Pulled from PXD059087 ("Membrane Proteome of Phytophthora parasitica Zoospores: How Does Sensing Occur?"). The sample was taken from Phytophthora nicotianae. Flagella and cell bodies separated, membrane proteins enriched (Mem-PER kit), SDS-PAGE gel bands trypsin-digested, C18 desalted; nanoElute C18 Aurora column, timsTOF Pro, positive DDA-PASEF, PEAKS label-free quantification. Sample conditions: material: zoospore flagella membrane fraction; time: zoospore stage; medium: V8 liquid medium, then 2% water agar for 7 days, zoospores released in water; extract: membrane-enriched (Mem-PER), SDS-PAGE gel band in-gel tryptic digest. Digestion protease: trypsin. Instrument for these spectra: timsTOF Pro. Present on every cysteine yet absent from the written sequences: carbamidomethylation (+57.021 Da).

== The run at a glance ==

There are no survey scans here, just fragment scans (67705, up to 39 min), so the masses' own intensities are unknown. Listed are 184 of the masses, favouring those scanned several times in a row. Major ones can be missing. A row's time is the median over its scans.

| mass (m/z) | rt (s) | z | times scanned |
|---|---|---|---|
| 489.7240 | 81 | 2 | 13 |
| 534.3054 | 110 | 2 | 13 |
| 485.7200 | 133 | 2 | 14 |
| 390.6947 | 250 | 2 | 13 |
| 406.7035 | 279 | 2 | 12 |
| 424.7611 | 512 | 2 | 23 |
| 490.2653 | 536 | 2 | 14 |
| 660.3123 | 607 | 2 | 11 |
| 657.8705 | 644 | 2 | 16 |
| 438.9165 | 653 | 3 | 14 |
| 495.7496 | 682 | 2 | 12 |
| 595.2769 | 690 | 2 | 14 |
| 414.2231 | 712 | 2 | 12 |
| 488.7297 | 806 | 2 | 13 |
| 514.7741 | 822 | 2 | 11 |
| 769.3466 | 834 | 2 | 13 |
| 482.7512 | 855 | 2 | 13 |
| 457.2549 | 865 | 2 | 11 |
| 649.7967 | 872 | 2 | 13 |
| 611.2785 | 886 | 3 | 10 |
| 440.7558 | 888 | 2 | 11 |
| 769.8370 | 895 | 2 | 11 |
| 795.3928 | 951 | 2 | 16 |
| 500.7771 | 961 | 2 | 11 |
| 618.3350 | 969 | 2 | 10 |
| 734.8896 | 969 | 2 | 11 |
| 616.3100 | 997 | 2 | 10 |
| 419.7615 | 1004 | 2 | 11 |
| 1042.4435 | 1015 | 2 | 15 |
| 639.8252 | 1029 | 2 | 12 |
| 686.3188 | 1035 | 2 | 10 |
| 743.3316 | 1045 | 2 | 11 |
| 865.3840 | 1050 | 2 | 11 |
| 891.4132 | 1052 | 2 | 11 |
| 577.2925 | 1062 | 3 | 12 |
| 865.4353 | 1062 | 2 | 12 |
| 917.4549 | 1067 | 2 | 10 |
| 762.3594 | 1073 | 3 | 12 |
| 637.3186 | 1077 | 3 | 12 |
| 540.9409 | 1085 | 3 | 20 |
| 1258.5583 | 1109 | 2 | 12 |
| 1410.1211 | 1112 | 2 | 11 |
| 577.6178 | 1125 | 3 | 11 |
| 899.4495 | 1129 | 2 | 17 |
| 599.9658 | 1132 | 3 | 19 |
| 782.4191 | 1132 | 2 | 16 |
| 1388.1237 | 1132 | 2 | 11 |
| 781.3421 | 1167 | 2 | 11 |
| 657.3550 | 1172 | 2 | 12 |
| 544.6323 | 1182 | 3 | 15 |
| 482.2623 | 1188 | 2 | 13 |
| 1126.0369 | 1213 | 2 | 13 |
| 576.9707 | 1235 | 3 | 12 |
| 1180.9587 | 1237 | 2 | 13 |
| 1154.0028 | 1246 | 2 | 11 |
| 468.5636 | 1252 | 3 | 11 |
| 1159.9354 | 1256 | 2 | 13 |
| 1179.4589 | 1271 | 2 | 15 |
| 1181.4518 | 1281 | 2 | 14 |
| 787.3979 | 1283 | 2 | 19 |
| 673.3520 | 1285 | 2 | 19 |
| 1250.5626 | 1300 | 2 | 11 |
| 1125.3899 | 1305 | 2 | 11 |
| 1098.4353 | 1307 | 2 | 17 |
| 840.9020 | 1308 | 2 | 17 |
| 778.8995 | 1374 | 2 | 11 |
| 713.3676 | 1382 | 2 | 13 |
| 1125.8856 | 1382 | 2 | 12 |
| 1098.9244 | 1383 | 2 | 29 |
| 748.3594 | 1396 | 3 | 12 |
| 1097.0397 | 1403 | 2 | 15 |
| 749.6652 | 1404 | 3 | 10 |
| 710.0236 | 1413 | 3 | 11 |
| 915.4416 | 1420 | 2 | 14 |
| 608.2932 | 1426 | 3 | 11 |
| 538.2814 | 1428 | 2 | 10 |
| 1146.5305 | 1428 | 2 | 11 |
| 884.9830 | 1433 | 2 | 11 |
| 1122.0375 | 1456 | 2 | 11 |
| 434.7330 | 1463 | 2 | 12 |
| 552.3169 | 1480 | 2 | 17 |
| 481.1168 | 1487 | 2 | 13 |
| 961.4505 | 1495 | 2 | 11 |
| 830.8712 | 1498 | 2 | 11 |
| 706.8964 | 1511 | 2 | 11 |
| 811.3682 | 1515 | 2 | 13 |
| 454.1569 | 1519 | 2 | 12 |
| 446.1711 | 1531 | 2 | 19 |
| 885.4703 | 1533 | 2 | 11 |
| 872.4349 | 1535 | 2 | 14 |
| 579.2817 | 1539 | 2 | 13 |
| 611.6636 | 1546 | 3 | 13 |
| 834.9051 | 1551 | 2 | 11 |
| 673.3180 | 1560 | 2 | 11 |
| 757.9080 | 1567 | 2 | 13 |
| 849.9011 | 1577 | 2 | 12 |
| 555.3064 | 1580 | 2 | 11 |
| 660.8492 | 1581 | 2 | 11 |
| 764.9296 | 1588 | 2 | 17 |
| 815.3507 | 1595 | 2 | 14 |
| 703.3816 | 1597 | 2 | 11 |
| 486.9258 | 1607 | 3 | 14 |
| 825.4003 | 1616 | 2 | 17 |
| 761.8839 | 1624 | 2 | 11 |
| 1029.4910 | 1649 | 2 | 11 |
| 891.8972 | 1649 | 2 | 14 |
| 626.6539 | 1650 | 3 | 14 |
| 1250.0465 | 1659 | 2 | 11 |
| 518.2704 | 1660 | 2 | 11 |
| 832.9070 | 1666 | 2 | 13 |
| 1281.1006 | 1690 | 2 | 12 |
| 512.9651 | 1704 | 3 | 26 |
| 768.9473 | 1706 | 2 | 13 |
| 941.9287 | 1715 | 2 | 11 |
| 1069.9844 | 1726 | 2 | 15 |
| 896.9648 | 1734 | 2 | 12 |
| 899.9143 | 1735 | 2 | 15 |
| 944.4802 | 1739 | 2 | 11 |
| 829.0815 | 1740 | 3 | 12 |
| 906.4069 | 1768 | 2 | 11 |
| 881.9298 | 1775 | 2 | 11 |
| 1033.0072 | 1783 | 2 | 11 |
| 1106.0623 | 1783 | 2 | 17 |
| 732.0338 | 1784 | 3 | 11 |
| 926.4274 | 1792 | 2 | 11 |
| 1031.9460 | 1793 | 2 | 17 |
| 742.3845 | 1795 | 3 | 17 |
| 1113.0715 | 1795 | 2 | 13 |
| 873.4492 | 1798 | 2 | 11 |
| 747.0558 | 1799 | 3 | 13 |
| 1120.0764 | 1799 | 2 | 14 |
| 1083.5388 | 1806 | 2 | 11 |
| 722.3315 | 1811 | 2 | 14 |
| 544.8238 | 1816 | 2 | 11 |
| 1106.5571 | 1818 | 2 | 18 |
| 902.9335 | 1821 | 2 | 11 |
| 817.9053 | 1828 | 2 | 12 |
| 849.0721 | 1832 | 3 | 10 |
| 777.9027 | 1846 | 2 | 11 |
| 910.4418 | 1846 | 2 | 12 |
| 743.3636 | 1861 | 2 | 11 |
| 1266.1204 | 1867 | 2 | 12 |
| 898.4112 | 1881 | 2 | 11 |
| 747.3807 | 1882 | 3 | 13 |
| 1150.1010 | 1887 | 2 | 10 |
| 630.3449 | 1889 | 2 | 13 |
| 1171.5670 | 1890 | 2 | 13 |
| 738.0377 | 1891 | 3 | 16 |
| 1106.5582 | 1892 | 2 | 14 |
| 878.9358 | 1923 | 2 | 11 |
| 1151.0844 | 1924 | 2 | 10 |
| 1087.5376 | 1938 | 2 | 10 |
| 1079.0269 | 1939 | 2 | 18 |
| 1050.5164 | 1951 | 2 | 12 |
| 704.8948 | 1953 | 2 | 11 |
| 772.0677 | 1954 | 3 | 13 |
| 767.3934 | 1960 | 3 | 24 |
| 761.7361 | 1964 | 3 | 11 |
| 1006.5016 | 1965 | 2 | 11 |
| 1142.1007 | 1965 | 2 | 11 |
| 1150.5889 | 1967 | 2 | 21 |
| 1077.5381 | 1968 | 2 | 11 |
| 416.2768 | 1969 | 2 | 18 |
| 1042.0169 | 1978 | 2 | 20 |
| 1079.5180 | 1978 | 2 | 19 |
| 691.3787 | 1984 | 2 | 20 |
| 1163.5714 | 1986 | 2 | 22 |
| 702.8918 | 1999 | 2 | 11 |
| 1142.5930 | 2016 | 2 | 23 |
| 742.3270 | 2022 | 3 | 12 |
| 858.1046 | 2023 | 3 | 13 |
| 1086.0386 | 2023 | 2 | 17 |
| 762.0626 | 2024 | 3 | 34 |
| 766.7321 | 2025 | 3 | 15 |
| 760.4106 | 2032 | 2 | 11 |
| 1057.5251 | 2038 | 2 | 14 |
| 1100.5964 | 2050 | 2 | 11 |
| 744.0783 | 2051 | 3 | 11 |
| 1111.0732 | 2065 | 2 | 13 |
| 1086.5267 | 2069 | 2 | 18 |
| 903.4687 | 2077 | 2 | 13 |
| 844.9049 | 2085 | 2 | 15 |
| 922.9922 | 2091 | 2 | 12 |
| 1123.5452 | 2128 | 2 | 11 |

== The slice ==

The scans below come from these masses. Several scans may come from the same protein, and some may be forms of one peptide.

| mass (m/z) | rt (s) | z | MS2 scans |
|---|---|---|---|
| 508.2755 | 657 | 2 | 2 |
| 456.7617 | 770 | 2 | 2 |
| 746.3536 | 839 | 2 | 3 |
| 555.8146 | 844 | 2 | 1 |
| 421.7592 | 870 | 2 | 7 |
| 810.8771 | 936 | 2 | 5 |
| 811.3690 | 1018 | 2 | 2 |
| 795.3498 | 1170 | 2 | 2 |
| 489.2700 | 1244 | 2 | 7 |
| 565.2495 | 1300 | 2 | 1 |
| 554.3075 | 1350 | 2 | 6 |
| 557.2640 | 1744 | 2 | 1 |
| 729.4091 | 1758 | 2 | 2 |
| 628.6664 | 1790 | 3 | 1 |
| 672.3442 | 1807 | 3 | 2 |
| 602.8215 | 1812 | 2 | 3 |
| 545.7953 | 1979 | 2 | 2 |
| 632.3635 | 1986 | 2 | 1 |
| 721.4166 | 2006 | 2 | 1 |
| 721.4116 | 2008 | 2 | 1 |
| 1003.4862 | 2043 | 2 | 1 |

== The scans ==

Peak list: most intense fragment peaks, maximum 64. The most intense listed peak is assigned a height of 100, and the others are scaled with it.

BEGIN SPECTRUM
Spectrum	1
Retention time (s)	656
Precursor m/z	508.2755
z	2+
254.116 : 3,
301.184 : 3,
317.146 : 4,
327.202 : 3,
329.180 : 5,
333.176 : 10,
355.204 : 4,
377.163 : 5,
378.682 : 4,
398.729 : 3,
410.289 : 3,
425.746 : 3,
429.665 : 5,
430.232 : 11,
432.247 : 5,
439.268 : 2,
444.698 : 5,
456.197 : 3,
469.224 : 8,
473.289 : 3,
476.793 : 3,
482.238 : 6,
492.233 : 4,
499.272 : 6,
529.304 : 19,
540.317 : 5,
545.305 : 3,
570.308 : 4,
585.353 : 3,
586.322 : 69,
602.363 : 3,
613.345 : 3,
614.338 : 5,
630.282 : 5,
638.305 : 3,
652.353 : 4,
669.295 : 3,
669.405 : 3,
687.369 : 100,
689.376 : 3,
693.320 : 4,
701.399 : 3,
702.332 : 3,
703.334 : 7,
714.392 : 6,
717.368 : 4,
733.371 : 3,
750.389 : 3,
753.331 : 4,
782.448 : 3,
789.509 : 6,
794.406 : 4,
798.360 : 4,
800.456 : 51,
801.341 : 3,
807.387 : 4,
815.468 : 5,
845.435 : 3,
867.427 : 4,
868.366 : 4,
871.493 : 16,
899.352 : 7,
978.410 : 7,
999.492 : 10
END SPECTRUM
Labelled peaks: 687.37 (y7+), 586.32 (y6+), 800.46 (y8+), 529.30 (y5+), 871.49 (y9+), 430.23 (b5+), 333.18 (y3+), 499.27 (parent-H2O++), 432.25 (y4+), 329.18 (b4+), 425.75 (b10-H2O++), 782.45 (y8-H2O+)
ID: GSAITGPVGKE (confidence 0.99)
Protein: 60S ribosomal protein L23 (AM587_10015203, W2M0G9)

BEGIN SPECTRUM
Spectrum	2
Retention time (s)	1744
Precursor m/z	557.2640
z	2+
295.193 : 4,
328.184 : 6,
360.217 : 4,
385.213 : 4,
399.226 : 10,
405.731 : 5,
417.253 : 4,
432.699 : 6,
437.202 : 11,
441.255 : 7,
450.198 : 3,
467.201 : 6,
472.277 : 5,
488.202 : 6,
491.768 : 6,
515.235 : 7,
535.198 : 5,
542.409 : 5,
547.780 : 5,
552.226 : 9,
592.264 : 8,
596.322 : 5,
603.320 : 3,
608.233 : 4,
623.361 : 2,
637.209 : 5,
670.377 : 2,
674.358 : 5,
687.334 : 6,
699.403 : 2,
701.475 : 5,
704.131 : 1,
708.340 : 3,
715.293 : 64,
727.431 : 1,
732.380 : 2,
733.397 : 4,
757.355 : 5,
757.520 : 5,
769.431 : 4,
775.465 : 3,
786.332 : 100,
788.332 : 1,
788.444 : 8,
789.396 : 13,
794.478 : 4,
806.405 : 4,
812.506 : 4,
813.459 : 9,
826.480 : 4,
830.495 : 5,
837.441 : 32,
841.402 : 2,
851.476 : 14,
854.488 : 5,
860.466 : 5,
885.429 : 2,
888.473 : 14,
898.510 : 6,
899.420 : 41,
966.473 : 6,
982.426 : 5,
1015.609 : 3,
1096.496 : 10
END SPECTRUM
Labelled peaks: 786.33 (y6+), 715.29 (y5+), 899.42 (y7+), 437.20 (y3+), 399.23 (b4+), 552.23 (y4+), 535.20 (y4-NH3+)
ID: DVIAYDMMR (confidence 0.90)
Protein: acetyl-CoA C-acyltransferase (AM587_10008484, W2L5E2)

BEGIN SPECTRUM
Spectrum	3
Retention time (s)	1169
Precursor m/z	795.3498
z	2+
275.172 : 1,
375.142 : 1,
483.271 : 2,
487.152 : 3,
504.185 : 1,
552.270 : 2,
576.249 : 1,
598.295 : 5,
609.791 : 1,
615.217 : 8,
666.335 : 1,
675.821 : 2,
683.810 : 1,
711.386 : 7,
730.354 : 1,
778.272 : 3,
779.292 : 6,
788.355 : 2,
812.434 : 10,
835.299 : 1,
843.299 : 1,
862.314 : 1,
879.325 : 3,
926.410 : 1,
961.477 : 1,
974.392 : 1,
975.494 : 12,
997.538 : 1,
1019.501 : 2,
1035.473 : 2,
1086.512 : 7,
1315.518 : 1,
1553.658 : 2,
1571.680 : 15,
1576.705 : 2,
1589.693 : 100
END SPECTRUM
Labelled peaks: 1589.69 (parent+), 975.49 (y8+), 812.43 (y7+), 615.22 (b5+), 711.39 (y6+), 1086.51 (y9-NH3+), 598.30 (y5+), 879.33 (b7+), 487.15 (b4+), 778.27 (b6+), 552.27 (y9++), 483.27 (y4+), 974.39 (b8-H2O+), 1315.52 (b11+), 609.79 (y10++), 275.17 (y2+)
ID: (-17.03)-QEMDQYTIDAHQK (confidence 0.99)
Protein: acetyl-CoA C-acyltransferase (AM587_10008484, W2L5E2)

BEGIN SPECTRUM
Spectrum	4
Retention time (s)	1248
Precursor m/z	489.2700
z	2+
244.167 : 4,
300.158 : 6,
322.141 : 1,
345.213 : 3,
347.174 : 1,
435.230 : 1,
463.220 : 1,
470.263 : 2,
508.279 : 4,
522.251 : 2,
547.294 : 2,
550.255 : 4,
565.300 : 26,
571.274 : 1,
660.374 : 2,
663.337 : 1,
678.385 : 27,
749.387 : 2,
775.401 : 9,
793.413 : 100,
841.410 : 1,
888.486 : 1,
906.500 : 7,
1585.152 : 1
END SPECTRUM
Labelled peaks: 793.41 (y7+), 678.39 (y6+), 565.30 (y5+), 775.40 (y7-H2O+), 906.50 (y8+), 300.16 (b3+), 508.28 (y4+), 244.17 (y2+), 345.21 (y3+), 660.37 (y6-H2O+), 547.29 (y5-H2O+), 470.26 (b5+), 322.14 (int. GYT), 888.49 (y8-H2O+)
ID: ALDLGYTPK (confidence 0.99)
Protein: acetyl-CoA C-acyltransferase (AM587_10008484, W2L5E2)

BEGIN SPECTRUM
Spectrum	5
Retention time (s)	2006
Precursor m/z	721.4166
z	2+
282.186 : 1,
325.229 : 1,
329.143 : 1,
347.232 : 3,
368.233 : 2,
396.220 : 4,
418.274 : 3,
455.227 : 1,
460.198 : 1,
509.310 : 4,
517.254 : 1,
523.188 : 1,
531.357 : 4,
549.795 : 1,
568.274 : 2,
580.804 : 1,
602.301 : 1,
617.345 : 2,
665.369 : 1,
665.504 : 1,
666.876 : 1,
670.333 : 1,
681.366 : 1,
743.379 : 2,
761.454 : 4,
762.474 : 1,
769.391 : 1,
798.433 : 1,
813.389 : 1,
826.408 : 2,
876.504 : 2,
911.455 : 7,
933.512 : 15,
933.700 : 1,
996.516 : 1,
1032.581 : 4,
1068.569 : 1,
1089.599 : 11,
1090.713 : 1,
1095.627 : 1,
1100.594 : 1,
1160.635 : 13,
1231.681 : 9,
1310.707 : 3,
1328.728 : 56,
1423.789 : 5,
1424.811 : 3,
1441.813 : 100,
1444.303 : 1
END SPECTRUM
Labelled peaks: 1441.81 (parent+), 1328.73 (y14+), 933.51 (y9+), 1160.64 (y12+), 1089.60 (y11+), 1231.68 (y13+), 911.46 (b10+), 1032.58 (y10+), 509.31 (b6+), 761.45 (y7+), 531.36 (y5+), 347.23 (y3+), 418.27 (y4+), 1310.71 (y14-H2O+), 876.50 (y8+), 681.37 (b8+), 282.19 (b3+)
ID: LPAAGVGDMVLATVK (confidence 0.99)
Protein: 60S ribosomal protein L23 (AM587_10015203, W2M0G9)

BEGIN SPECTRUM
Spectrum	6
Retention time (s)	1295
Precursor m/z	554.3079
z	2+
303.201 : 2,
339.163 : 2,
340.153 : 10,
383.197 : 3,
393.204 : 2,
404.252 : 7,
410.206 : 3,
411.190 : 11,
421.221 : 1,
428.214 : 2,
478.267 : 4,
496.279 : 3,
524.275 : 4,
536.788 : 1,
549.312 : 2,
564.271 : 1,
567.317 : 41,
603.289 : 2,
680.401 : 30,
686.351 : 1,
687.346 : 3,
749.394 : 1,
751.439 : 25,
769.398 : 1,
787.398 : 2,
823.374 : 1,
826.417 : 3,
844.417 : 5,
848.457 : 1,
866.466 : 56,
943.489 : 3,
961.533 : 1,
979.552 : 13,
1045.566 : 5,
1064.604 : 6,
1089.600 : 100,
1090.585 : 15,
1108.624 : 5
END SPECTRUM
Labelled peaks: 866.47 (y8+), 567.32 (y5+), 680.40 (y6+), 751.44 (y7+), 979.55 (y9+), 411.19 (b4-NH3+), 340.15 (b3-NH3+), 404.25 (y4+), 844.42 (b8-H2O+), 524.28 (b5-NH3+), 410.21 (b4-H2O+), 943.49 (b9-H2O+), 428.21 (b4+), 303.20 (y3+), 787.40 (b7-H2O+), 848.46 (y8-H2O+), 686.35 (b6-H2O+), 961.53 (y9-H2O+)
ID: QLDAIYTGVK (confidence 0.99)
Protein: H-or Na-translocating F-type (AM587_10017176, A0A0W8C8Y5)

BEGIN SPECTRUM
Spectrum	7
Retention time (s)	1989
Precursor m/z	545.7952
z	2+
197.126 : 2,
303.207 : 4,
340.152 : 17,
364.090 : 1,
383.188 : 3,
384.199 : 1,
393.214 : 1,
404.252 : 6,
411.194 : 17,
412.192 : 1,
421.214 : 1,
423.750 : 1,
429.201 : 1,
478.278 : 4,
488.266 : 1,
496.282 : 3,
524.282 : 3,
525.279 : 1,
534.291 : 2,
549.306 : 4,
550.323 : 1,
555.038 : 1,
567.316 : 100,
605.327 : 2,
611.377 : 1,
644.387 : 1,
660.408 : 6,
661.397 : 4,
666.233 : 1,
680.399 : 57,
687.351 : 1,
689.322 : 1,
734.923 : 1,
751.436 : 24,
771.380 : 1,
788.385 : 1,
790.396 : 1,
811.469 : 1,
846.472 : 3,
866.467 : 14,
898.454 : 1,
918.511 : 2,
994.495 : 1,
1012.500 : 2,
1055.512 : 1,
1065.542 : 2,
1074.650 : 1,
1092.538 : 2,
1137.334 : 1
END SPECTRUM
Relative to scan 6, the neutral mass is about 17.03 Da lighter. Shared peaks include scan 6's y3+, y4+, y5+, y6+, y7+ and y8+. Moved by the same mass: scan 6's b4+ to 411.19.
Labelled peaks: 567.32 (y5+), 680.40 (y6+), 751.44 (y7+), 411.19 (b4+), 340.15 (b3+), 866.47 (y8+), 404.25 (y4+), 549.31 (y5-H2O+), 303.21 (y3+), 197.13 (a2+), 788.39 (b7+)
ID: (-17.03)-QLDAIYTGVK (confidence 0.99)
Protein: H-or Na-translocating F-type (AM587_10017176, A0A0W8C8Y5)

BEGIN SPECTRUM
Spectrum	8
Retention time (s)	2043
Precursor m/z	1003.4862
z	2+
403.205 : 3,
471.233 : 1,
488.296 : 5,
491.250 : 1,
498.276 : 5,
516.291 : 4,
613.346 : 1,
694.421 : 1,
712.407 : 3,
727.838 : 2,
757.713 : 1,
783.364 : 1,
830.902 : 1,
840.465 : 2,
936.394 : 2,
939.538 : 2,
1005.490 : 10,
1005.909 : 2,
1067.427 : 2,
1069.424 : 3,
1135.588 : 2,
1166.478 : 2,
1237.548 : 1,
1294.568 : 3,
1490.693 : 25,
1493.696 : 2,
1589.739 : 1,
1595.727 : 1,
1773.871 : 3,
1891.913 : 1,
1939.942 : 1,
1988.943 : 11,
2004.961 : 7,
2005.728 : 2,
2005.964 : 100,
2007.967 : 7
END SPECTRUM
Labelled peaks: 2005.96 (parent+), 1490.69 (y15+), 498.28 (b5-H2O+), 488.30 (a5+), 516.29 (b5+), 712.41 (b7+), 1773.87 (y18+), 1294.57 (y13+), 403.21 (b4+), 1067.43 (y10+), 936.39 (y9+), 840.47 (b9+), 1166.48 (y11+), 939.54 (b10+), 830.90 (y17++), 1237.55 (y12+), 613.35 (b6+)
ID: MTLGLPVGAVMNCADNSGAK (confidence 0.99)
Protein: 60S ribosomal protein L23 (AM587_10015203, W2M0G9)

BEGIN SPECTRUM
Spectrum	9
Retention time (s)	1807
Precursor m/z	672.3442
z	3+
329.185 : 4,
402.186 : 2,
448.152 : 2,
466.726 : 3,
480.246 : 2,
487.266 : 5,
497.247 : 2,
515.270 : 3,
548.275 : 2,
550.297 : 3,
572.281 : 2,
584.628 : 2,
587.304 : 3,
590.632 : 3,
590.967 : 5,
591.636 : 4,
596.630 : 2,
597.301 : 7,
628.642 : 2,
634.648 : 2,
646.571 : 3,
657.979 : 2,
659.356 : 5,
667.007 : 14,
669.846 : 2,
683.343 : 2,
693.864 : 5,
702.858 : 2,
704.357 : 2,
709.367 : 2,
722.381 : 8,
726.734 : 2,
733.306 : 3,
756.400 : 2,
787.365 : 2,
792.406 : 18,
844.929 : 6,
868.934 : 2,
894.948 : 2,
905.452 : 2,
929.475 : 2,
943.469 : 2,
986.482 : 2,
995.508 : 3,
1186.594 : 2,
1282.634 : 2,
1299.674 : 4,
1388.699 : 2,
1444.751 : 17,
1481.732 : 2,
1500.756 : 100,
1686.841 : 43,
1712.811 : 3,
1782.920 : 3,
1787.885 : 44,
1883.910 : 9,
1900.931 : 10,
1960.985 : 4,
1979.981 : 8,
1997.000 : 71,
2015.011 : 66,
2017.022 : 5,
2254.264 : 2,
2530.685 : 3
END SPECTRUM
Labelled peaks: 1500.76 (y16+), 2015.01 (parent+), 1787.89 (y18+), 1686.84 (y17+), 792.41 (y8+), 1883.91 (y19-H2O+), 722.38 (y15++), 693.86 (y14++), 487.27 (a4+), 1299.67 (y13+), 329.19 (b3+), 515.27 (b4+), 986.48 (y10+), 634.65 (y19+++), 868.93 (b18-NH3++), 929.48 (y9+), 497.25 (b4-H2O+), 548.28 (y6+), 572.28 (b5+), 1186.59 (y12+), 596.63 (y18+++), 1282.63 (y13-NH3+)
ID: LNTWGGSLSLGHPFGATGSR (confidence 0.99)
Protein: acetyl-CoA C-acyltransferase (AM587_10008484, W2L5E2)

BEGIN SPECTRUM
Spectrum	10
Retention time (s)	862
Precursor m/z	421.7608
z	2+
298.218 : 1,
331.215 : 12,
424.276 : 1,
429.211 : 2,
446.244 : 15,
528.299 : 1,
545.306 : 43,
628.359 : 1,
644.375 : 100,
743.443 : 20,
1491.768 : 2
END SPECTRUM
Labelled peaks: 644.38 (y6+), 545.31 (y5+), 743.44 (y7+), 446.24 (y4+), 331.22 (y3+), 429.21 (y4-NH3+), 298.22 (b3+)
ID: VVVVDGVR (confidence 0.99)
Protein: acetyl-CoA C-acyltransferase (AM587_10008484, W2L5E2)

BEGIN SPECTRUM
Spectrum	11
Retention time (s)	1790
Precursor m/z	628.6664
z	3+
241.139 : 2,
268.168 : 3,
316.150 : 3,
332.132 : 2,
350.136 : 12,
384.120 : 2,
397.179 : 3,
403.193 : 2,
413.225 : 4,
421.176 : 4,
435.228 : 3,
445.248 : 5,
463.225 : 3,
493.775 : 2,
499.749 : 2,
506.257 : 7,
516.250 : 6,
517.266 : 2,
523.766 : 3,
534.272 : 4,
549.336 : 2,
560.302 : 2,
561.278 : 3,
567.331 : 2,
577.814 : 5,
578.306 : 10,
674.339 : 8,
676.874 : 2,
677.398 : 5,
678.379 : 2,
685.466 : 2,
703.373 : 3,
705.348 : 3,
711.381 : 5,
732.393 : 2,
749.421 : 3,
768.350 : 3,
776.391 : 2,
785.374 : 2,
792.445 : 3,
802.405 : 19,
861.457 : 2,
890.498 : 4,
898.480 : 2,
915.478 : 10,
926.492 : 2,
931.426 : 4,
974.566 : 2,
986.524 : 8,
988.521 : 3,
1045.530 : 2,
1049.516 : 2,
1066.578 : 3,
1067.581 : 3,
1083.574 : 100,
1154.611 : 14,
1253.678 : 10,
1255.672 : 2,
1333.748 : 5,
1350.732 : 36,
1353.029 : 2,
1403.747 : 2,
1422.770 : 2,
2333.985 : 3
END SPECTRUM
Labelled peaks: 1083.57 (y9+), 1350.73 (y12+), 802.41 (y6+), 1154.61 (y10+), 350.14 (b3+), 915.48 (y7+), 1253.68 (y11+), 674.34 (y5+), 986.52 (y8+), 516.25 (b5-H2O+), 577.81 (y10++), 711.38 (y13++), 413.23 (y3+), 268.17 (int. APV), 463.23 (b4+), 435.23 (a4+), 316.15 (int. SDL), 1403.75 (y13-H2O+), 785.37 (y6-NH3+), 898.48 (b9+), 560.30 (y4+)
ID: FSDLAPVAPAIQNFHTR (confidence 0.99)
Protein: acetyl-CoA C-acyltransferase (AM587_10008484, W2L5E2)

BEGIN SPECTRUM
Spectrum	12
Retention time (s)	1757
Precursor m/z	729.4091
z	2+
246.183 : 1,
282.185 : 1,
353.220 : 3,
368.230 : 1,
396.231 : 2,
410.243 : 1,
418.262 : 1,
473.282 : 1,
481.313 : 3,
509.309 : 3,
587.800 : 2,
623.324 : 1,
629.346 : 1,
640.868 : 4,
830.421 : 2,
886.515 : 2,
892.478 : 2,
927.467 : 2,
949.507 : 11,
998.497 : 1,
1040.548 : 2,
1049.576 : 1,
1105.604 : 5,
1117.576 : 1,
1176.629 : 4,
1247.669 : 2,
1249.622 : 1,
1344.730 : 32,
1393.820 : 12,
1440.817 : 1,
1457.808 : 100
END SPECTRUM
Compared with scan 5, the neutral mass is about 15.98 Da heavier. The peaks in common include that scan's b3+ and b6+. Shifted by that mass: scan 5's y8+ to 892.48, y9+ to 949.51, y11+ to 1105.60, y12+ to 1176.63, y13+ to 1247.67.
Labelled peaks: 1457.81 (parent+), 1344.73 (y14+), 949.51 (y9+), 1105.60 (y11+), 1176.63 (y12+), 481.31 (a6+), 353.22 (b4+), 509.31 (b6+), 1040.55 (b11+), 1247.67 (y13+), 892.48 (y8+), 927.47 (b10+), 410.24 (b5+), 418.26 (y4+), 246.18 (y2+), 282.19 (b3+)
ID: LPAAGVGDM(+15.99)VLATVK (confidence 0.99)
Protein: 60S ribosomal protein L23 (AM587_10015203, W2M0G9)

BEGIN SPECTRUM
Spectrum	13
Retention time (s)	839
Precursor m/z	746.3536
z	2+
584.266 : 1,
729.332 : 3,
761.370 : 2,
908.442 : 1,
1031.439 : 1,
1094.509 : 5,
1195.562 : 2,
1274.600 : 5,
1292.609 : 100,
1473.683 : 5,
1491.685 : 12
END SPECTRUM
Labelled peaks: 1292.61 (y12+), 1274.60 (y12-H2O+), 1094.51 (y10+), 1195.56 (y11+), 761.37 (y7+), 908.44 (y8+), 584.27 (b6+)
ID: AQPTGEFEEASTPK (confidence 0.90)
Protein: H-or Na-translocating F-type (AM587_10017176, A0A0W8C8Y5)

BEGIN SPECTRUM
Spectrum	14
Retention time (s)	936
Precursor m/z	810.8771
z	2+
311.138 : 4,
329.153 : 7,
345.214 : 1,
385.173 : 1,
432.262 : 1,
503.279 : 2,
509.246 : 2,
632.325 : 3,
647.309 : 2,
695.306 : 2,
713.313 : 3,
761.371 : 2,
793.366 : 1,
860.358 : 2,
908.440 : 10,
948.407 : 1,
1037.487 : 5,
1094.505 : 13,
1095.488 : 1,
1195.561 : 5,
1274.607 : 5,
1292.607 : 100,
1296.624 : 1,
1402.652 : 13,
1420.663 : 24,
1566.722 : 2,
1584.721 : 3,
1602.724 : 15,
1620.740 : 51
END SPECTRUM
Compared with scan 13, the neutral mass is about 129.05 Da heavier. The peaks in common include scan 13's y7+, y8+, y10+, y11+ and y12+. Shifted by that mass: that scan's b6+ to 713.31 (b7+ here).
Labelled peaks: 1292.61 (y12+), 1620.74 (parent+), 1420.66 (y13+), 1094.51 (y10+), 1402.65 (y13-H2O+), 908.44 (y8+), 1195.56 (y11+), 1274.61 (y12-H2O+), 1037.49 (y9+), 311.14 (b3-H2O+), 713.31 (b7+), 632.33 (y6+), 503.28 (y5+), 695.31 (b7-H2O+), 761.37 (y7+), 345.21 (y3+), 385.17 (int. PTGE)
ID: EAQPTGEFEEASTPK (confidence 0.99)
Protein: H-or Na-translocating F-type (AM587_10017176, A0A0W8C8Y5)

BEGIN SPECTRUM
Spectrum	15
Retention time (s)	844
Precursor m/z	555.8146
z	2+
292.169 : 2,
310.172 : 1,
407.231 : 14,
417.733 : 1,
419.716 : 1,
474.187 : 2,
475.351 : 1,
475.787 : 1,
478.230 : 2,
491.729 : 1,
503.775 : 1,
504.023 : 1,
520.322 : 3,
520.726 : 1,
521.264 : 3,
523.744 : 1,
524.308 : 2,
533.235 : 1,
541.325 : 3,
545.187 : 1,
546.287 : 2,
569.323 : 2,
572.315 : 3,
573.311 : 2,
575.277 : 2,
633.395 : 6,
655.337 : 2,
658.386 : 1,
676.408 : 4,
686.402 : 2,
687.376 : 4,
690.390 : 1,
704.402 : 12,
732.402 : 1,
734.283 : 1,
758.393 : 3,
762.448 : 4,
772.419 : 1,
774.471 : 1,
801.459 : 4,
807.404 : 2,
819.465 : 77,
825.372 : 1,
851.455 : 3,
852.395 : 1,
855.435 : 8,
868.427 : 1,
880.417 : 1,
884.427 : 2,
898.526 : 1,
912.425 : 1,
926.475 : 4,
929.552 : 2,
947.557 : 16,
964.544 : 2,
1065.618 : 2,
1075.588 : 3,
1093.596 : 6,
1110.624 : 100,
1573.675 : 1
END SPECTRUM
Labelled peaks: 1110.62 (parent+), 819.47 (y7+), 947.56 (y8+), 407.23 (y3+), 704.40 (b6+), 633.40 (y5+), 687.38 (b6-NH3+), 676.41 (a6+), 762.45 (y6+), 801.46 (b7+), 520.32 (y4+), 686.40 (b6-H2O+), 929.55 (y8-H2O+), 292.17 (b2+), 478.23 (b4+), 573.31 (b5-H2O+), 310.17 (y2+)
ID: YKGEILPYK (confidence 0.99)
Protein: acetyl-CoA C-acyltransferase (AM587_10008484, W2L5E2)

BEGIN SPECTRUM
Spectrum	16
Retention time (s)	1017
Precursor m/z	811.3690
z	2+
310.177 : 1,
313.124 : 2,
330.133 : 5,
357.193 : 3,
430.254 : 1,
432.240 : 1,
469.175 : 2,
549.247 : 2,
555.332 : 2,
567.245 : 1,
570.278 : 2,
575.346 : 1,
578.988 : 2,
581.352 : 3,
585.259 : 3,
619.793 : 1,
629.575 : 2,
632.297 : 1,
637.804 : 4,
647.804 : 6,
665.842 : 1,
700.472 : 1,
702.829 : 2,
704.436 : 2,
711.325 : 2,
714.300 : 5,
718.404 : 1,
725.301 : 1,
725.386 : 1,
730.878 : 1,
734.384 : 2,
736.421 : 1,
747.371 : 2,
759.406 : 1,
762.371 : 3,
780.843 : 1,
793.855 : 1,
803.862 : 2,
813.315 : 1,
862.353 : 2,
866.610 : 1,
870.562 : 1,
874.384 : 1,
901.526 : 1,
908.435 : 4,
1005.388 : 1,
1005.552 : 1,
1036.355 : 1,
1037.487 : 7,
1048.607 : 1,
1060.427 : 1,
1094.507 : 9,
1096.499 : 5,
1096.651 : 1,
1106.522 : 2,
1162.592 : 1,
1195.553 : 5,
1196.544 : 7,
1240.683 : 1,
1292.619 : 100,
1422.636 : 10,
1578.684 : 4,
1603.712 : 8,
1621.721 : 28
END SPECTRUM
Compared with scan 14, the neutral mass is about 0.98 Da heavier. Shared peaks include that scan's y8+, y9+, y10+, y11+ and y12+. Moved by the same mass: scan 14's b7+ to 714.30.
Labelled peaks: 1292.62 (y12+), 1094.51 (y10+), 1037.49 (y9+), 330.13 (b3+), 1195.55 (y11+), 714.30 (b7+), 637.80 (y12-H2O++), 908.44 (y8+), 585.26 (b6+), 702.83 (y13-NH3++), 711.33 (y13++), 432.24 (y4+), 567.25 (b6-H2O+)
ID: EAQ(+0.98)PTGEFEEASTPK (confidence 0.98)
Protein: H-or Na-translocating F-type (AM587_10017176, A0A0W8C8Y5)

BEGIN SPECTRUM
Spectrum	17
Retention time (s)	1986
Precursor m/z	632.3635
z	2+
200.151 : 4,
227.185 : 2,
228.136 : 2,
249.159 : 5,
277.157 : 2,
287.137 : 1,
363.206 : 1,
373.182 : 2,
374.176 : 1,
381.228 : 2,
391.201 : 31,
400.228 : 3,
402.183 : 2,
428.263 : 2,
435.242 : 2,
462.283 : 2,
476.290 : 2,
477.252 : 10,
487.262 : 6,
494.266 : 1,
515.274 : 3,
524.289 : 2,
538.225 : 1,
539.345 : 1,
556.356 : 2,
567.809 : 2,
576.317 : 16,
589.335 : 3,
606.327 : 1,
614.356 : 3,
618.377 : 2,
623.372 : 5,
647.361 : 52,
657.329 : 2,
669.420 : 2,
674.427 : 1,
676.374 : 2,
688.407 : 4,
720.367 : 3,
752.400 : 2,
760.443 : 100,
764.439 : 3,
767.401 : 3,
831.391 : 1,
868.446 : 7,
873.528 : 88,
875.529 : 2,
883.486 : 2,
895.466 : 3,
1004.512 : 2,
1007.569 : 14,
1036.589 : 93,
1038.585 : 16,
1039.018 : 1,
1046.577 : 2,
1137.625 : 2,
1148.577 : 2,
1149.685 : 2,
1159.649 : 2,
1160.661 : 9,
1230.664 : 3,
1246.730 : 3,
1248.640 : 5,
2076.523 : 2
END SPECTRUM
Labelled peaks: 760.44 (y7+), 1036.59 (y9+), 873.53 (y8+), 647.36 (y6+), 391.20 (b3+), 576.32 (y5+), 477.25 (y4+), 487.26 (b4-NH3+), 249.16 (int. LY-CO), 688.41 (b6+), 228.14 (b2+), 277.16 (int. LY), 1149.69 (y10+), 374.18 (b3-NH3+), 363.21 (a3+)
ID: NLYIIAVCGIK (confidence 0.99)
Protein: 60S ribosomal protein L23 (AM587_10015203, W2M0G9)

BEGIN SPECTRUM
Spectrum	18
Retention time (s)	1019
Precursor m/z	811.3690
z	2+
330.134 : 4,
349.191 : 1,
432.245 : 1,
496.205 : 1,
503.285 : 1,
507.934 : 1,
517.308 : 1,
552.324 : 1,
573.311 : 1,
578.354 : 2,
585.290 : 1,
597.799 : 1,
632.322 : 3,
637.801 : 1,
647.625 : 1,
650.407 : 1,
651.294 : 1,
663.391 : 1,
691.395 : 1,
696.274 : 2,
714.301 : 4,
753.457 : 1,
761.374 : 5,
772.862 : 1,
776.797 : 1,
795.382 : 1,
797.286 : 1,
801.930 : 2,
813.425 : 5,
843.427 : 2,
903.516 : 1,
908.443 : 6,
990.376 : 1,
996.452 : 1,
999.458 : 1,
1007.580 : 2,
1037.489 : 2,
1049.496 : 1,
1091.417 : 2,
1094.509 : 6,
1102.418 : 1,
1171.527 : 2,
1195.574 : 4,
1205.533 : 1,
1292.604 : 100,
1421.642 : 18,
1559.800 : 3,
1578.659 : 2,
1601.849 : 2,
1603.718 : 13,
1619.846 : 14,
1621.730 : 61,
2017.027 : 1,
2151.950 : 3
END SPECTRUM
Same precursor as scan 16 and at about the same time. The peaks in common include that scan's b3+, b7+, y4+, y8+, y9+, y10+, y11+ and y12+.
Labelled peaks: 1292.60 (y12+), 1621.73 (parent+), 1421.64 (y13+), 908.44 (y8+), 1094.51 (y10+), 761.37 (y7+), 1195.57 (y11+), 714.30 (b7+), 330.13 (b3+), 632.32 (y6+), 1037.49 (y9+), 1102.42 (b10-NH3+), 432.25 (y4+), 637.80 (y12-H2O++), 503.29 (y5+)
ID: EAQ(+0.98)PTGEFEEASTPK (confidence 0.98)
Protein: H-or Na-translocating F-type (AM587_10017176, A0A0W8C8Y5)

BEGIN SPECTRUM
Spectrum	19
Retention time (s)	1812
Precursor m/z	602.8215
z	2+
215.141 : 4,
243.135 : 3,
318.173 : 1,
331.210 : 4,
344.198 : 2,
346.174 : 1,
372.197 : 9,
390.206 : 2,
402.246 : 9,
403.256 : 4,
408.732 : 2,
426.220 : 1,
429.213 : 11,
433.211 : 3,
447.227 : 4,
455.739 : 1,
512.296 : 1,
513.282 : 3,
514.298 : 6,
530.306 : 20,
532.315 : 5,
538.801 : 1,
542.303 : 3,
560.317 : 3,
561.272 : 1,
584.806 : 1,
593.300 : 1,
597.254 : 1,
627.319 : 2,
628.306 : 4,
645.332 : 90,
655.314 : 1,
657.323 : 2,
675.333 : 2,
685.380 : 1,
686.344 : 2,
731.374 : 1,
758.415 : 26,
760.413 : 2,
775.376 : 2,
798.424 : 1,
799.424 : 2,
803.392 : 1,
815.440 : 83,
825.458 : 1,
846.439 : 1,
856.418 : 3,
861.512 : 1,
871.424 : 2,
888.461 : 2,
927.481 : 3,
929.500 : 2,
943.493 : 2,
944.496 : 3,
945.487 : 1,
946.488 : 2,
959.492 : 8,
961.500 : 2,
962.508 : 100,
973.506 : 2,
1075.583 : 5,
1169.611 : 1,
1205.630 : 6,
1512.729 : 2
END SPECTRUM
Labelled peaks: 962.51 (y9+), 645.33 (y6+), 815.44 (y8+), 758.42 (y7+), 530.31 (y5+), 429.21 (b4-H2O+), 402.25 (y4+), 372.20 (b3-H2O+), 1075.58 (y10+), 532.32 (a5+), 628.31 (y6-NH3+), 447.23 (b4+), 215.14 (a2+), 331.21 (y3+), 542.30 (b5-H2O+), 856.42 (b8-H2O+), 243.14 (b2+), 560.32 (b5+), 433.21 (int. FGID), 513.28 (y5-NH3+), 944.50 (y9-H2O+), 390.21 (b3+), 973.51 (b9+), 675.33 (b6+), 657.32 (b6-H2O+), 627.32 (y6-H2O+), 945.49 (y9-NH3+), 803.39 (b7+), 798.42 (y8-NH3+)
ID: ELFGIDQAVGR (confidence 0.99)
Protein: acetyl-CoA C-acyltransferase (AM587_10008484, W2L5E2)

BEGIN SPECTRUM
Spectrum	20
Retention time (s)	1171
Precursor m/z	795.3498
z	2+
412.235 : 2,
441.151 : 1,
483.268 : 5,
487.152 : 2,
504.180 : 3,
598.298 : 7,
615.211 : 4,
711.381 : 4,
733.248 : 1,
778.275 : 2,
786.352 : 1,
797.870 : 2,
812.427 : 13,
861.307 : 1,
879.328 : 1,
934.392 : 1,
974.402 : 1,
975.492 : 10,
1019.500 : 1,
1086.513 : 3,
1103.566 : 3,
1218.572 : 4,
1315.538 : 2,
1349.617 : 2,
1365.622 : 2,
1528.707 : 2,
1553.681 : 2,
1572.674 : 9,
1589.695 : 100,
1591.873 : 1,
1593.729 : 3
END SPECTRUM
Same precursor as scan 3 and at about the same time. Shared peaks include scan 3's b6+, b7+, b11+, y4+, y5+, y6+, y7+ and y8+.
Labelled peaks: 1589.70 (parent+), 812.43 (y7+), 975.49 (y8+), 598.30 (y5+), 483.27 (y4+), 615.21 (b5+), 711.38 (y6+), 1218.57 (y10+), 1086.51 (y9-NH3+), 1103.57 (y9+), 504.18 (int. EMDQ), 778.28 (b6+), 487.15 (b4+), 412.24 (y3+), 1349.62 (y11+), 1315.54 (b11+), 879.33 (b7+), 861.31 (b7-H2O+), 974.40 (b8-H2O+), 786.35 (parent-H2O++)
ID: (-17.03)-QEMDQYTIDAHQK (confidence 0.99)
Protein: acetyl-CoA C-acyltransferase (AM587_10008484, W2L5E2)

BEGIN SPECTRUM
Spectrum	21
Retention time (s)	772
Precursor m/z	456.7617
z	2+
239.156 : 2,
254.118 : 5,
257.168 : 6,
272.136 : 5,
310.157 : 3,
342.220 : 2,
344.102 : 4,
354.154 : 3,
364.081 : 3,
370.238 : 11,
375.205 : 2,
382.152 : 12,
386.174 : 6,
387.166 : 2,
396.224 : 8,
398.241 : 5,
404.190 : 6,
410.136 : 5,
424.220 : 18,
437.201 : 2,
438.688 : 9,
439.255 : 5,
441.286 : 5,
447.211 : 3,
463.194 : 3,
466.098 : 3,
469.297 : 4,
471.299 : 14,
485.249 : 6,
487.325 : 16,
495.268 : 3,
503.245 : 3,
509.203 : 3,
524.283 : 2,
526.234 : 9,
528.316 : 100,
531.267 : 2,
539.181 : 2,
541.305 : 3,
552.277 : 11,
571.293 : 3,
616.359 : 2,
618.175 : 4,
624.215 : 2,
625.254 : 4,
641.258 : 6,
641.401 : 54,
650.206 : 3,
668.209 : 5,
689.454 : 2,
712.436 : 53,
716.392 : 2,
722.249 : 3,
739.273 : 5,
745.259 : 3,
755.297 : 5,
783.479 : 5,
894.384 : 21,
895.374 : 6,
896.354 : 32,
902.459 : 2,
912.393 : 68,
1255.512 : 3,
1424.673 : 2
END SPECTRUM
Labelled peaks: 528.32 (y6+), 641.40 (y7+), 712.44 (y8+), 424.22 (b5-H2O+), 471.30 (y5+), 552.28 (b7-H2O+), 254.12 (b3-H2O+), 783.48 (y9+)
ID: EAALGAGVPK (confidence 0.99)
Protein: acetyl-CoA C-acyltransferase (AM587_10008484, W2L5E2)

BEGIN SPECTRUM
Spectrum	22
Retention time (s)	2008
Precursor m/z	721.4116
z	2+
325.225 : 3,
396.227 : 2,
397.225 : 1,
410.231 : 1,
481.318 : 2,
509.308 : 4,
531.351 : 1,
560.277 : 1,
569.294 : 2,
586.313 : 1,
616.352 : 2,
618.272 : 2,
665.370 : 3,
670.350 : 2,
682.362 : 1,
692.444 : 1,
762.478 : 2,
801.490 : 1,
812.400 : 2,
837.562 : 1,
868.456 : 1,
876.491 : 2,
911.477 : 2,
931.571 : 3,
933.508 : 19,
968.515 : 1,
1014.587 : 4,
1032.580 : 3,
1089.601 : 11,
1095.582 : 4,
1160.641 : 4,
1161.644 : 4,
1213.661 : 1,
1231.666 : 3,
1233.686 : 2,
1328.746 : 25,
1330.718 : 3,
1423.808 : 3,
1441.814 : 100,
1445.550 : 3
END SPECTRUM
Same precursor as scan 5 and at about the same time. Recurring here: that scan's y5+, y8+, y9+, y10+, y11+, y12+, y13+ and y14+.
Labelled peaks: 1441.81 (parent+), 1328.75 (y14+), 933.51 (y9+), 1089.60 (y11+), 1161.64 (y12+ 13C), 509.31 (b6+), 1160.64 (y12+), 1095.58 (b12+), 1032.58 (y10+), 1231.67 (y13+), 876.49 (y8+), 911.48 (b10+), 396.23 (int. PAAGV), 812.40 (b9+), 481.32 (a6+), 531.35 (y5+), 1213.66 (y13-H2O+)
ID: LPAAGVGDMVLATVK (confidence 0.99)
Protein: 60S ribosomal protein L23 (AM587_10015203, W2M0G9)

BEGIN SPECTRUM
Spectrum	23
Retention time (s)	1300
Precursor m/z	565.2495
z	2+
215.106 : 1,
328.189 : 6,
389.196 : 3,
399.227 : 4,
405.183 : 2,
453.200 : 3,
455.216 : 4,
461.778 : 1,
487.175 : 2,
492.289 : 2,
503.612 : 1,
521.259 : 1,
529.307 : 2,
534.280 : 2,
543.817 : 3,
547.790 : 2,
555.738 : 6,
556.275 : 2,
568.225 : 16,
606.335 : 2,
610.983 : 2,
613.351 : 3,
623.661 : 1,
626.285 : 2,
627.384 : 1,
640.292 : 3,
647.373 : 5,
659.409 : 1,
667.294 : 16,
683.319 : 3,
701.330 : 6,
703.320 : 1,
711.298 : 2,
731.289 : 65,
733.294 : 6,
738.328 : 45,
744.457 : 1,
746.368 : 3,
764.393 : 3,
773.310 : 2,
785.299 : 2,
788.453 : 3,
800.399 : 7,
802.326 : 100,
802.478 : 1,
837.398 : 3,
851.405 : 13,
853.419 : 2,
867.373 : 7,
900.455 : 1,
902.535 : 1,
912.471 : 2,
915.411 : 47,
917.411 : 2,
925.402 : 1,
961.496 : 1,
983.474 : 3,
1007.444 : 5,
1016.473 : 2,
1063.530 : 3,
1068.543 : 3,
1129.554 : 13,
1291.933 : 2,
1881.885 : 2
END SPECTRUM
Labelled peaks: 802.33 (y6+), 731.29 (y5+), 915.41 (y7+), 738.33 (y6-CH4SO+), 667.29 (y5-CH4SO+), 568.23 (y4+), 328.19 (b3+), 399.23 (b4+), 389.20 (y3-CH4SO+), 453.20 (y3+), 785.30 (y6-NH3+), 215.11 (b2+)
ID: DVIAYDM(+15.99)MR (confidence 0.50); alternatively DVIAYDMM(+15.99)R (confidence 0.40)
Too few site-determining ions to place the modification firmly.
Protein: acetyl-CoA C-acyltransferase (AM587_10008484, W2L5E2)

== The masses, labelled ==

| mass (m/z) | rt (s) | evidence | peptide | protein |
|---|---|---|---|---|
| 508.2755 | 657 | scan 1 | GSAITGPVGKE | 60S ribosomal protein L23 (W2M0G9) |
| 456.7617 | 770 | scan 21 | EAALGAGVPK | acetyl-CoA C-acyltransferase (W2L5E2) |
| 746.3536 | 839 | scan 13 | AQPTGEFEEASTPK | H-or Na-translocating F-type (A0A0W8C8Y5) |
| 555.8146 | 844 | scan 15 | YKGEILPYK | acetyl-CoA C-acyltransferase (W2L5E2) |
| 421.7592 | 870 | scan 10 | VVVVDGVR | acetyl-CoA C-acyltransferase (W2L5E2) |
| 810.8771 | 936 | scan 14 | EAQPTGEFEEASTPK | H-or Na-translocating F-type (A0A0W8C8Y5) |
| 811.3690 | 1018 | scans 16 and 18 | EAQ(+0.98)PTGEFEEASTPK | H-or Na-translocating F-type (A0A0W8C8Y5) |
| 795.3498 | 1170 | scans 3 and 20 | (-17.03)-QEMDQYTIDAHQK | acetyl-CoA C-acyltransferase (W2L5E2) |
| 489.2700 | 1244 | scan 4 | ALDLGYTPK | acetyl-CoA C-acyltransferase (W2L5E2) |
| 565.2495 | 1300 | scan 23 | DVIAYDM(+15.99)MR (site uncertain) | acetyl-CoA C-acyltransferase (W2L5E2) |
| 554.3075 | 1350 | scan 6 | QLDAIYTGVK | H-or Na-translocating F-type (A0A0W8C8Y5) |
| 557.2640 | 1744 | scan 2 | DVIAYDMMR | acetyl-CoA C-acyltransferase (W2L5E2) |
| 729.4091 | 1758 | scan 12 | LPAAGVGDM(+15.99)VLATVK | 60S ribosomal protein L23 (W2M0G9) |
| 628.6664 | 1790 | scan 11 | FSDLAPVAPAIQNFHTR | acetyl-CoA C-acyltransferase (W2L5E2) |
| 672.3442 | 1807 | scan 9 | LNTWGGSLSLGHPFGATGSR | acetyl-CoA C-acyltransferase (W2L5E2) |
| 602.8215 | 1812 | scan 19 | ELFGIDQAVGR | acetyl-CoA C-acyltransferase (W2L5E2) |
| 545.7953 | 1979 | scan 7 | (-17.03)-QLDAIYTGVK | H-or Na-translocating F-type (A0A0W8C8Y5) |
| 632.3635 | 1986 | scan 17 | NLYIIAVCGIK | 60S ribosomal protein L23 (W2M0G9) |
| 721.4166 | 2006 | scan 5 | LPAAGVGDMVLATVK | 60S ribosomal protein L23 (W2M0G9) |
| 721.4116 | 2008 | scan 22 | LPAAGVGDMVLATVK | 60S ribosomal protein L23 (W2M0G9) |
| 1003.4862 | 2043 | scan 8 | MTLGLPVGAVMNCADNSGAK | 60S ribosomal protein L23 (W2M0G9) |

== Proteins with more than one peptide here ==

- Scans 1, 5, 8, 12, 17 and 22: 4 peptides of 60S ribosomal protein L23 (AM587_10015203, W2M0G9). These scans cover residues 17-47, 53-67 and 115-125 of its 141 residues.
- Scans 2, 3, 4, 9, 10, 11, 15, 19, 20, 21 and 23: 9 peptides of acetyl-CoA C-acyltransferase (AM587_10008484, W2L5E2). These scans cover residues 27-34, 46-54, 91-100, 179-195, 214-226, 236-244, 298-306, 373-383 and 389-408 of its 446 residues.
- Scans 6, 7, 13, 14, 16 and 18: 3 peptides of H-or Na-translocating F-type (AM587_10017176, A0A0W8C8Y5). These scans cover residues 9-23 and 38-47 of its 118 residues.